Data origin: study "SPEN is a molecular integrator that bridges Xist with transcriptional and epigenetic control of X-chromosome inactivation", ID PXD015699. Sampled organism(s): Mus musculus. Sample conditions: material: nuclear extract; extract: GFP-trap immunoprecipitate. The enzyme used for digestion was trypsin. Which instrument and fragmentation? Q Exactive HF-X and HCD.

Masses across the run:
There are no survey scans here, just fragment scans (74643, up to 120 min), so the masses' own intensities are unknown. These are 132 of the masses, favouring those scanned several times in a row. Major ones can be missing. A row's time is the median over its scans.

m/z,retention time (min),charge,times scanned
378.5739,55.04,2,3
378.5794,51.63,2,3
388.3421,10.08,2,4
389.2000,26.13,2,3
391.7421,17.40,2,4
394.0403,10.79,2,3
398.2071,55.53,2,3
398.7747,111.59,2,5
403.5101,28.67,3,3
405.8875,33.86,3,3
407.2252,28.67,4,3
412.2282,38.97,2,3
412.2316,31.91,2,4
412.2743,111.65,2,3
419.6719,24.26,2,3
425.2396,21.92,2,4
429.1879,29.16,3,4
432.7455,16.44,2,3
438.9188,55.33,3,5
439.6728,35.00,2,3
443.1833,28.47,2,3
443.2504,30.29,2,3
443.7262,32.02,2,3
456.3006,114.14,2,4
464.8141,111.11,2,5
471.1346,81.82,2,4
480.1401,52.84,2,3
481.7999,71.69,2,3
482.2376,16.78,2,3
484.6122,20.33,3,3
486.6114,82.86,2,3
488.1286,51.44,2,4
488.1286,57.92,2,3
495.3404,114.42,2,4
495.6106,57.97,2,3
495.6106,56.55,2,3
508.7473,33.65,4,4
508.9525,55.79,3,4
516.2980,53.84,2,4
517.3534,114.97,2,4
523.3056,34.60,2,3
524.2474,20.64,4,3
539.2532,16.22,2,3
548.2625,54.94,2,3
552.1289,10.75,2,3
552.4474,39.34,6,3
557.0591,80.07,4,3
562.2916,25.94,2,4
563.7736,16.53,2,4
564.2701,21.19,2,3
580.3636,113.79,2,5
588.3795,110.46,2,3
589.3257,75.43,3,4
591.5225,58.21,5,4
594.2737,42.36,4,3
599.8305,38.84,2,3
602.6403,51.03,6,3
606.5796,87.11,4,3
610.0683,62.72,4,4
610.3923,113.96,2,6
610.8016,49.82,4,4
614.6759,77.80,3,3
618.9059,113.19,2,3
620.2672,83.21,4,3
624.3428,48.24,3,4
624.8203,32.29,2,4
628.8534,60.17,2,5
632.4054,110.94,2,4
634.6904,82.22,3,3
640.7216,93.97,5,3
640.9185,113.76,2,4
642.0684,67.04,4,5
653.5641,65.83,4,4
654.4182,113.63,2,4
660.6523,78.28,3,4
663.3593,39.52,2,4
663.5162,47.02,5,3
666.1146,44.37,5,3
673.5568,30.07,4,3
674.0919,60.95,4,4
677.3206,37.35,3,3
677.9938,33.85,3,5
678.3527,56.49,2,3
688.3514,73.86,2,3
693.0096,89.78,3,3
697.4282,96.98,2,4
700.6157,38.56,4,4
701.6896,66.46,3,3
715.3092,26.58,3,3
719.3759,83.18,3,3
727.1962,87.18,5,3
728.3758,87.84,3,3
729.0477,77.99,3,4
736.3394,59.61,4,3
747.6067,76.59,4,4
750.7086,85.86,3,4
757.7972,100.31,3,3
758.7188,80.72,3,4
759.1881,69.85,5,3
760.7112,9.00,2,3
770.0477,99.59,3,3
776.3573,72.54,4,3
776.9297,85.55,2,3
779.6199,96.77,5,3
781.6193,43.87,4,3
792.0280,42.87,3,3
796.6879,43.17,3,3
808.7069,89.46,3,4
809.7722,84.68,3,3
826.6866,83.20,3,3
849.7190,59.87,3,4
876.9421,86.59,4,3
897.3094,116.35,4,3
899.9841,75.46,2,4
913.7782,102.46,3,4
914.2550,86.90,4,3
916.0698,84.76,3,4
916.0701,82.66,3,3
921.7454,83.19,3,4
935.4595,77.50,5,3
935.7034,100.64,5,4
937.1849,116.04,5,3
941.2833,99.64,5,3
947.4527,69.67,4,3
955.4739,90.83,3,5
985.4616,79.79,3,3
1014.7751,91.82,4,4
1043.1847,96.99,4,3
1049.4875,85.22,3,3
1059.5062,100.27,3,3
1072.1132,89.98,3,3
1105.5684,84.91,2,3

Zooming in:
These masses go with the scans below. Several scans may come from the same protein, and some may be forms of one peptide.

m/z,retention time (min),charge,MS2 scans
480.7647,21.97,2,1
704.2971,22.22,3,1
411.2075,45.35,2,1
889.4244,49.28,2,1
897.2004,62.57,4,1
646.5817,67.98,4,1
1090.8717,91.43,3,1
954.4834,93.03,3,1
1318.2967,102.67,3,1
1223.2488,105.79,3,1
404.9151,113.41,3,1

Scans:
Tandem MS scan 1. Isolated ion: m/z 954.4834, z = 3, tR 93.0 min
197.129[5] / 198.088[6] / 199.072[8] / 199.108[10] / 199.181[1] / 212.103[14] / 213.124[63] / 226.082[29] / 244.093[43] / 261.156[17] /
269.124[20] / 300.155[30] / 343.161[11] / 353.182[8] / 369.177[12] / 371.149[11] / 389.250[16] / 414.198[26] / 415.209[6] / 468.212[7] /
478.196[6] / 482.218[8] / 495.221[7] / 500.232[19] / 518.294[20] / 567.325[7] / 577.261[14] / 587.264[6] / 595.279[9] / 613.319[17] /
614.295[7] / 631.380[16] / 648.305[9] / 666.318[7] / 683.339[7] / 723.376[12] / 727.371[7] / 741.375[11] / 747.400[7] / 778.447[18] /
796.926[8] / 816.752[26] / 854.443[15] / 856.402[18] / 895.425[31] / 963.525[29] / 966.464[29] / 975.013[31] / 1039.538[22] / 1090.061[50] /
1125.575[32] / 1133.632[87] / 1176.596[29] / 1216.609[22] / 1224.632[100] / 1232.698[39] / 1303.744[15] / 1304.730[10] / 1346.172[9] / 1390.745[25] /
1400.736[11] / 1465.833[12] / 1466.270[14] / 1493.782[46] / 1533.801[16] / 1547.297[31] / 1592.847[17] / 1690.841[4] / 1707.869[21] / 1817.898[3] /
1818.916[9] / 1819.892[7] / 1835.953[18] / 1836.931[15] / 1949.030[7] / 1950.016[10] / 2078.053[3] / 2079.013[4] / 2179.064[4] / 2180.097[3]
Best hit: AVENPTATEIQDVCSAVGLNAFLEKNK, probability 99%
From: Signal recognition particle 19 kDa protein (Srp19, Q9D104)
Peak labels: 199.108 (internal PT), 212.103 (internal NP), 226.082 (internal EN-H2O), 244.093 (internal EN), 261.156 (y2), 300.155 (b3), 343.161 (internal VEN), 389.250 (y3), 414.198 (b4), 518.294 (y4), 567.325 (y10++), 595.279 (b6-NH3), 613.319 (internal PTATEI), 631.380 (y5), 666.318 (b7-NH3), 683.339 (b7), 747.400 (y14++), 778.447 (y6), 796.926 (y15++), 854.443 (y16++), 895.425 (b9-H2O), 963.525 (y8), 975.013 (y18++), 1039.538 (y19++), 1090.061 (y20++), 1125.575 (y21++), 1133.632 (y10), 1224.632 (y23++), 1232.698 (y11), 1303.744 (y12), 1346.172 (y25++), 1493.782 (y14), 1592.847 (y15), 1690.841 (y16-NH3), 1707.869 (y16), 1817.898 (y17-H2O), 1818.916 (y17-NH3), 1835.953 (y17), 1949.030 (y18), 2078.053 (y19)

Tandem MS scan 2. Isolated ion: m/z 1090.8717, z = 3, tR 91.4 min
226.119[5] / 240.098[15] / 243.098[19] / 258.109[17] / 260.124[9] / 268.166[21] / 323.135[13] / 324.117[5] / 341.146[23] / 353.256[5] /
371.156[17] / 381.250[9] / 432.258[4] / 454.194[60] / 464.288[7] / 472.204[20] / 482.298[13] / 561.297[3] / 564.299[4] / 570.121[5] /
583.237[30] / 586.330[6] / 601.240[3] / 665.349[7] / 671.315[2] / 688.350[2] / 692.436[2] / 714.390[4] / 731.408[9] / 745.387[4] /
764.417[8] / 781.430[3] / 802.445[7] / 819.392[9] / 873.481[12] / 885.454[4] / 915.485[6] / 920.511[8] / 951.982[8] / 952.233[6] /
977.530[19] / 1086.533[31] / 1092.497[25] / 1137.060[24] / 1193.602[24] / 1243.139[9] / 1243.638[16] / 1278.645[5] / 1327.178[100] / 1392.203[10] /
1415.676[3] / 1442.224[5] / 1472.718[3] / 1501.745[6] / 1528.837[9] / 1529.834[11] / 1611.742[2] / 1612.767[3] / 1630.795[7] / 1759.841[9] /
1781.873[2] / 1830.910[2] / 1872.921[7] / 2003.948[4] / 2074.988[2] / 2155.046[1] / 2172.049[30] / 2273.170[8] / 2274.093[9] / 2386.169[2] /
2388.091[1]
Best hit: none found

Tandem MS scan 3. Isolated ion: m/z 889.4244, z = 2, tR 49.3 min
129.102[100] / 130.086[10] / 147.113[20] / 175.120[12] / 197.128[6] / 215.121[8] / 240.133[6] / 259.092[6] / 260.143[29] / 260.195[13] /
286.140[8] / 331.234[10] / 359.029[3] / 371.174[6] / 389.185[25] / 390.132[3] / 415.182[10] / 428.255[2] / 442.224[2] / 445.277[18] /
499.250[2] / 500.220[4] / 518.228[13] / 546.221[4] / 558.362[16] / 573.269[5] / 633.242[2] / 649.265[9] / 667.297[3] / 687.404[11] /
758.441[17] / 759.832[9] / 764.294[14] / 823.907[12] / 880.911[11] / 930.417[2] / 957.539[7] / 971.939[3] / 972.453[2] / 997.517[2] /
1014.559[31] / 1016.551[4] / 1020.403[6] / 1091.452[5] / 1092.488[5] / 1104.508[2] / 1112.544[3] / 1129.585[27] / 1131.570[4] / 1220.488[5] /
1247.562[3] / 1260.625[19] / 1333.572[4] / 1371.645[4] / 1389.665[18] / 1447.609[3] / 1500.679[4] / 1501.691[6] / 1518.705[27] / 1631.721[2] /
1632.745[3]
Best hit: MKEEMDGAQAELNALK, probability 99%
From: Tumor susceptibility gene 101 protein (Tsg101, Q61187)
Peak labels: 129.102 (y1-H2O), 130.086 (y1-NH3), 147.113 (y1), 259.092 (internal EE), 260.143 (b2), 260.195 (y2), 331.234 (y3), 371.174 (b3-H2O), 389.185 (b3), 390.132 (internal EEM), 428.255 (y4-NH3), 445.277 (y4), 500.220 (b4-H2O), 518.228 (b4), 546.221 (b10++), 558.362 (y5), 649.265 (b5), 667.297 (b12++), 687.404 (y6), 758.441 (y7), 759.832 (b14++), 764.294 (b6), 823.907 (y15++), 880.911 (parent-NH3++), 957.539 (y9), 1014.559 (y10), 1020.403 (b9), 1091.452 (b10), 1112.544 (y11-NH3), 1129.585 (y11), 1220.488 (b11), 1260.625 (y12), 1333.572 (b12), 1371.645 (y13-H2O), 1389.665 (y13), 1447.609 (b13), 1501.691 (y14-NH3), 1518.705 (y14), 1631.721 (b15)

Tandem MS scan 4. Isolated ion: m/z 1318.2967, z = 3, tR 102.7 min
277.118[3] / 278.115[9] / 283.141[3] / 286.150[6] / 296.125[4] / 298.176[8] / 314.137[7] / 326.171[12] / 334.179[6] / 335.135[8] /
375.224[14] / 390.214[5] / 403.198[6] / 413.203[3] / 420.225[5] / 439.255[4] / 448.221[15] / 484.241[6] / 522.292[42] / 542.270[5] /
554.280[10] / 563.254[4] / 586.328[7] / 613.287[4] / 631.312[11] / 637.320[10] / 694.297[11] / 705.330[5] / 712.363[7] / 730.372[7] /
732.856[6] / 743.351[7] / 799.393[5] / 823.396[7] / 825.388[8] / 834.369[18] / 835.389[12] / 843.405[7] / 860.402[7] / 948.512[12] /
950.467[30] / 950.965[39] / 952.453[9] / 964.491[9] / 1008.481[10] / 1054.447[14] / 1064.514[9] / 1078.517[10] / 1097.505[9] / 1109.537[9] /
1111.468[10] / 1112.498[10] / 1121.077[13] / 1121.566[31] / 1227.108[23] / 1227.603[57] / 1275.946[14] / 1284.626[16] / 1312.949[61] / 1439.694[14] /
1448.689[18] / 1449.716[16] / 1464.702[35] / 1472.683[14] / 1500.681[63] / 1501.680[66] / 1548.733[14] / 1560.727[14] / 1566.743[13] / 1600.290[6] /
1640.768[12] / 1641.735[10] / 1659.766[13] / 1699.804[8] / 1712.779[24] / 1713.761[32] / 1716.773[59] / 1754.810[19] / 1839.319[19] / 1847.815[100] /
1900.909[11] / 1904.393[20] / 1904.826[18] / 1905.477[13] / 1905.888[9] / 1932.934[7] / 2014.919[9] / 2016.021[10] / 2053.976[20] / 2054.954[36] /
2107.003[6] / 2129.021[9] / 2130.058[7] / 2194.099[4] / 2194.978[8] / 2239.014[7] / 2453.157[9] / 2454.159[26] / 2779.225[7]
Best hit: ERQQYEGYGFEIPDILDSNTLQTFREWDFDLK, probability 99%
From: Translation machinery-associated protein 16 (Tma16, Q9CR02)
Peak labels: 278.115 (internal GYG), 286.150 (b2), 326.171 (internal IPD), 375.224 (y3), 403.198 (y6-H2O++), 439.255 (internal IPDI), 522.292 (y4), 542.270 (b4), 554.280 (internal PDILD), 637.320 (y5), 694.297 (b11++), 705.330 (b5), 799.393 (y12++), 823.396 (y6), 834.369 (b6), 950.467 (y15++), 950.965 (y15++ isotope), 952.453 (y7), 1054.447 (b8), 1064.514 (y17++), 1111.468 (b9), 1121.077 (y18++), 1227.108 (y20++), 1227.603 (y20++ isotope), 1472.683 (a12), 1500.681 (b12), 1501.680 (b12 isotope), 1712.779 (b14), 2014.919 (y16), 2053.976 (b17), 2453.157 (y20), 2454.159 (y20 isotope)

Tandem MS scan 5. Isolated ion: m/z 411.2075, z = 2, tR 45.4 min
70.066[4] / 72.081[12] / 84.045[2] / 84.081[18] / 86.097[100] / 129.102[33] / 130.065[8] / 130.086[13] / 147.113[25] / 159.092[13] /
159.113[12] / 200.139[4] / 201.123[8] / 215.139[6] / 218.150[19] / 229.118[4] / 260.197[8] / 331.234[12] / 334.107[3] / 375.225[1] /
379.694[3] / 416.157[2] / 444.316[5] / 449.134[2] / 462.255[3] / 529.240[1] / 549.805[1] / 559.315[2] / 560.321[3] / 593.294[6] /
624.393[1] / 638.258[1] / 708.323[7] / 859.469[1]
Best hit: LDMSDLK, probability 99%
From: Stearoyl-CoA desaturase 2 (Scd2, P13011) (or a close relative)
Peak labels: 84.081 (K-NH3 immonium), 86.097 (L/I immonium), 129.102 (y1-H2O), 130.086 (y1-NH3), 147.113 (y1), 201.123 (a2), 229.118 (b2), 260.197 (y2), 334.107 (internal DMS), 375.225 (y3), 449.134 (internal DMSD), 462.255 (y4), 593.294 (y5), 708.323 (y6)

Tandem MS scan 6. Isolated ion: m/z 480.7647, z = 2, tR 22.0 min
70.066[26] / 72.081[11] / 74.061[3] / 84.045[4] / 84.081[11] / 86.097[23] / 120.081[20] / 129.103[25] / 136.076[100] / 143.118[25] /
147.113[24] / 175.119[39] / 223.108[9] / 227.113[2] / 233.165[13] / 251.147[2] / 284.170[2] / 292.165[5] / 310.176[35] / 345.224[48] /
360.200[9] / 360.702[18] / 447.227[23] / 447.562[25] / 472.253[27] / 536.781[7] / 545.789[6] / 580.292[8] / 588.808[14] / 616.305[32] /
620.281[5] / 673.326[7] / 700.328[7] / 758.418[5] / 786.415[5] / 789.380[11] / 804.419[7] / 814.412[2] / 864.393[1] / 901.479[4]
Best hit: RSSAVDGLR, probability 95%
From: Ashwin (Q922M7)
Peak labels: 72.081 (V immonium), 86.097 (L/I immonium), 175.119 (y1), 227.113 (b2-NH3), 345.224 (y3), 472.253 (parent-NH3++), 616.305 (b6), 673.326 (b7), 758.418 (a8), 786.415 (b8), 804.419 (y8)

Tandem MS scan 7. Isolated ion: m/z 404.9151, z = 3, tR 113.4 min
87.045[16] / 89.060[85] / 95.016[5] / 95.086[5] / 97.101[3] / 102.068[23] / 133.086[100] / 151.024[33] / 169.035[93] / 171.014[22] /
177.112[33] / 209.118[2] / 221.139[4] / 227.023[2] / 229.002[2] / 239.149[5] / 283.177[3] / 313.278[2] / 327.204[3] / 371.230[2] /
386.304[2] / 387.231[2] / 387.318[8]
Best hit: unknown

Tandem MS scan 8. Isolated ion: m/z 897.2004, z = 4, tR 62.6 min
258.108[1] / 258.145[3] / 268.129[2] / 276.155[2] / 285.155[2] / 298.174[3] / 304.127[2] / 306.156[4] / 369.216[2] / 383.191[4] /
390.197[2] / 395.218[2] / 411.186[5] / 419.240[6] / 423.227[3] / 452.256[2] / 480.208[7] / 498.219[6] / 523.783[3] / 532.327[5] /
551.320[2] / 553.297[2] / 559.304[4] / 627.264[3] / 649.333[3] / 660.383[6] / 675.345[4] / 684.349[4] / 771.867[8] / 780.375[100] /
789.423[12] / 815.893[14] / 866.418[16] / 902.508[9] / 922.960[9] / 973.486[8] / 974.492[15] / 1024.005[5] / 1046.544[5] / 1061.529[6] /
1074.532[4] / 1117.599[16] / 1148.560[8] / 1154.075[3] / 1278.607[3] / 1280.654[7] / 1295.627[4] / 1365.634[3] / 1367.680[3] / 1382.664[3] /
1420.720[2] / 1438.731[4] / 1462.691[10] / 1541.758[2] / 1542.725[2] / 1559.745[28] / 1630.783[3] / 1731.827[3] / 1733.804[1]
Best hit: PAHILQEISGAYSATTTITAPPSGGQQNGGEKFEK, probability 99%
From: Stearoyl-CoA desaturase 2 (Scd2, P13011)
Peak labels: 258.108 (internal QE), 258.145 (y2-H2O), 276.155 (y2), 306.156 (b3), 395.218 (b7++), 419.240 (b4), 423.227 (y3), 523.783 (b10++), 532.327 (b5), 551.320 (y4), 559.304 (b11++), 660.383 (b6), 675.345 (b13-H2O++), 684.349 (b13++), 771.867 (y15-NH3++), 780.375 (y15++), 789.423 (b7), 815.893 (y16++), 866.418 (y17++), 902.508 (b8), 922.960 (y18++), 973.486 (y19++), 1024.005 (y20++), 1074.532 (y21++), 1117.599 (b11), 1278.607 (y12), 1280.654 (b12), 1365.634 (y13), 1420.720 (b14-H2O), 1438.731 (b14), 1462.691 (y14), 1542.725 (y15-NH3), 1559.745 (y15), 1630.783 (y16), 1731.827 (y17)

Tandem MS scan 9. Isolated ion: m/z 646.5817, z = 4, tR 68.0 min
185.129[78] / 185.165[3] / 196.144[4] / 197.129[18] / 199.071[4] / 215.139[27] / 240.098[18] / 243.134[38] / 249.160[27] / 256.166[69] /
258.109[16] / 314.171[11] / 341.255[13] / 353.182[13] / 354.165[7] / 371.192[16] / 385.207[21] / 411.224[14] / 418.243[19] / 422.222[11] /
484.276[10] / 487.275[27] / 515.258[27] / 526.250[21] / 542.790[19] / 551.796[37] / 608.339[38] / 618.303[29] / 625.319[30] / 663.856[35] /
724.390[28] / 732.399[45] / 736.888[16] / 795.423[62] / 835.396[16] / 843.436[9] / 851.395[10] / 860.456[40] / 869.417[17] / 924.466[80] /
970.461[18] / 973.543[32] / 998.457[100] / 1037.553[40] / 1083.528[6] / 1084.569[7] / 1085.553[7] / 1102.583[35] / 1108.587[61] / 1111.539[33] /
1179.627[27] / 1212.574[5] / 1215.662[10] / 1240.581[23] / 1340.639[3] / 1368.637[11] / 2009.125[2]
Best hit: YLDRFSSELEQIELQNSIKDR, probability 99%
From: Translation machinery-associated protein 16 (Tma16, Q9CR02)
Peak labels: 215.139 (internal EL-CO), 240.098 (internal EQ-H2O), 243.134 (internal EL), 249.160 (a2), 258.109 (internal EQ), 353.182 (internal LEQ-H2O), 371.192 (internal LEQ), 418.243 (y3), 422.222 (y7-NH3++), 484.276 (internal LEQI), 487.275 (y8++), 542.790 (y9-H2O++), 551.796 (y9++), 608.339 (y10++), 663.856 (y11-NH3++), 732.399 (y6), 736.888 (y12++), 843.436 (y7-NH3), 851.395 (b7-H2O), 860.456 (y7), 869.417 (b7), 970.461 (a8), 973.543 (y8), 998.457 (b8), 1083.528 (b18++), 1084.569 (y9-H2O), 1085.553 (y9-NH3), 1102.583 (y9), 1111.539 (b9), 1215.662 (y10), 1240.581 (b10), 1340.639 (a11), 1368.637 (b11)
Probable co-eluting peptide: IAALEAVVDYTK, charge 2, m/z 646.86; its peaks: 185.129 (b2), 256.166 (b3), 411.224 (y3), 526.250 (y4), 625.319 (y5), 724.390 (y6), 795.423 (y7), 924.466 (y8), 1037.553 (y9), 1108.587 (y10), 1179.627 (y11)

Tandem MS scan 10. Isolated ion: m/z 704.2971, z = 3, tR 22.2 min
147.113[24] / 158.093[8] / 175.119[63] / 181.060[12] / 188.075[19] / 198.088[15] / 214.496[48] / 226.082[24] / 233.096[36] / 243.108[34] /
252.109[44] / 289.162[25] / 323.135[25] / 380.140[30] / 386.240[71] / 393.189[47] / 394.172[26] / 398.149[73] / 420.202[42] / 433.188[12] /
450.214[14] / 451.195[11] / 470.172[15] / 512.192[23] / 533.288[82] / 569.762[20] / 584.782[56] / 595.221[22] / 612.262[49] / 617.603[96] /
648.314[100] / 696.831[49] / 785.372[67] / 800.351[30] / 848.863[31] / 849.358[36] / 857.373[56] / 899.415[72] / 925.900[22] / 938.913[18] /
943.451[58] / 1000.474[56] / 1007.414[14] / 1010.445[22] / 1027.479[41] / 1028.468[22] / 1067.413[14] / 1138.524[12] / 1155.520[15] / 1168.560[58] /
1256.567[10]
Best hit: MEHNNNDTQQNHDLMNR, probability 99%
From: Ashwin (Q922M7)
Peak labels: 158.093 (y1-NH3), 175.119 (y1), 233.096 (a2), 243.108 (internal QN), 252.109 (internal HN), 289.162 (y2), 380.140 (b3-H2O), 393.189 (y6++), 398.149 (b3), 420.202 (y3), 450.214 (y7++), 470.172 (b8-NH3++), 512.192 (b4), 533.288 (y4), 569.762 (y9-NH3++), 617.603 (y15+++), 648.314 (y5), 785.372 (y6), 800.351 (y13++), 848.863 (y14-NH3++), 849.358 (y14-NH3++ isotope), 857.373 (y14++), 899.415 (y7), 925.900 (y15++), 1010.445 (y8-NH3), 1027.479 (y8)

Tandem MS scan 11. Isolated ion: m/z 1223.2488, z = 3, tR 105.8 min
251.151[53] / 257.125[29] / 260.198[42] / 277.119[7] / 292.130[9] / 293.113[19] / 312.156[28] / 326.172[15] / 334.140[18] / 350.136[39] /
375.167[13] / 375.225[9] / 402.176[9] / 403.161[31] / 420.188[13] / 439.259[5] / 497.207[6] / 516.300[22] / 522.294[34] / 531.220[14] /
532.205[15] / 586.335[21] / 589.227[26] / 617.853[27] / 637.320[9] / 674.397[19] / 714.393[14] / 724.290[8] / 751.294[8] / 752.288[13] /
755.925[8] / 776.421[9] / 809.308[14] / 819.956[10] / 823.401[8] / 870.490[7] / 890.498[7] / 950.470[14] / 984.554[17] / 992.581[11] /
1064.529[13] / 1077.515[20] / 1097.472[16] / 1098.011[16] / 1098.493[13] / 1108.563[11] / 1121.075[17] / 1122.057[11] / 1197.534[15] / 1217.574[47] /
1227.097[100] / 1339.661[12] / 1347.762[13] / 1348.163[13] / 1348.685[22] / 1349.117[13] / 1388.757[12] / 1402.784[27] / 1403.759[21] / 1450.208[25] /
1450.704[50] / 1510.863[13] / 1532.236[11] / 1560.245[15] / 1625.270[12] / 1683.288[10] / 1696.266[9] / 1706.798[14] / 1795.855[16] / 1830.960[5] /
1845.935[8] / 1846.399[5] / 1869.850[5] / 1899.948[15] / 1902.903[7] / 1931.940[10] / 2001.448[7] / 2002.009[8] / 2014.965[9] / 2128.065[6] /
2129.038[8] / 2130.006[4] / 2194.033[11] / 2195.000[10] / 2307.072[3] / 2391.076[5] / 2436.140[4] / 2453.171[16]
Compared with scan 4, the neutral mass is about 285.14 Da lighter. Recurring here: scan 4's y4, y5, y6, y15++, y17++, y18++, y20 and y20++. Shifted by that mass: that scan's b4 to 257.125 (b2 here), b5 to 420.188 (b3 here).
Best hit: QQYEGYGFEIPDILDSNTLQTFREWDFDLK, probability 99%
From: Translation machinery-associated protein 16 (Tma16, Q9CR02)
Peak labels: 257.125 (b2), 260.198 (y2), 277.119 (internal FE), 292.130 (internal QY), 293.113 (internal YE), 326.172 (internal IPD), 334.140 (internal GFE), 350.136 (internal YEG), 375.225 (y3), 402.176 (b3-H2O), 403.161 (b3-NH3), 420.188 (b3), 439.259 (internal IPDI), 497.207 (internal YGFE), 522.294 (y4), 531.220 (b4-H2O), 532.205 (b4-NH3), 589.227 (b5-NH3), 637.320 (y5), 751.294 (b6-H2O), 752.288 (b6-NH3), 809.308 (b7-NH3), 823.401 (y6), 950.470 (y15++), 1064.529 (y17++), 1108.563 (y8), 1121.075 (y18++), 1197.534 (b10-H2O), 1217.574 (parent-NH3+++), 1227.097 (y20++), 1339.661 (y22-NH3++), 1348.163 (y22++), 1450.208 (y24++), 1450.704 (y24++ isotope), 1560.245 (y26++), 1696.266 (b28-NH3++), 1795.855 (y14-NH3), 1899.948 (y15), 2014.965 (y16), 2128.065 (y17), 2436.140 (y20-NH3), 2453.171 (y20)

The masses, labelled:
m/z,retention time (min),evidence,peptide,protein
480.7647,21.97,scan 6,RSSAVDGLR,Ashwin (Q922M7)
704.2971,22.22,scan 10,MEHNNNDTQQNHDLMNR,Ashwin (Q922M7)
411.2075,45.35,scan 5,LDMSDLK,Scd2 (or a close relative)
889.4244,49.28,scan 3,MKEEMDGAQAELNALK,Tsg101
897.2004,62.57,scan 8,PAHILQEISGAYSATTTITAPPSGGQQNGGEKFEK,Scd2
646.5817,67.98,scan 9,YLDRFSSELEQIELQNSIKDR,Tma16
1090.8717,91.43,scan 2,unknown,-
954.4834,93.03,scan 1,AVENPTATEIQDVCSAVGLNAFLEKNK,Srp19
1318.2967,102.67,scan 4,ERQQYEGYGFEIPDILDSNTLQTFREWDFDLK,Tma16
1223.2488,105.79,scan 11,QQYEGYGFEIPDILDSNTLQTFREWDFDLK,Tma16
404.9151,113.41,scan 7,unknown,-

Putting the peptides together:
- Scans 4, 9 and 11: 3 peptides of Translation machinery-associated protein 16 (Tma16, Q9CR02). These scans cover residues 81-101 and 120-151 of its 221 residues.
- Scans 5 and 8: 2 peptides of Stearoyl-CoA desaturase 2 (Scd2, P13011). These scans cover residues 2-36 and 199-205 of its 358 residues. 1 of the peptides could also come from a close relative.
- Scans 6 and 10: 2 peptides of Ashwin (Q922M7). These scans cover residues 89-97 and 164-180 of its 232 residues.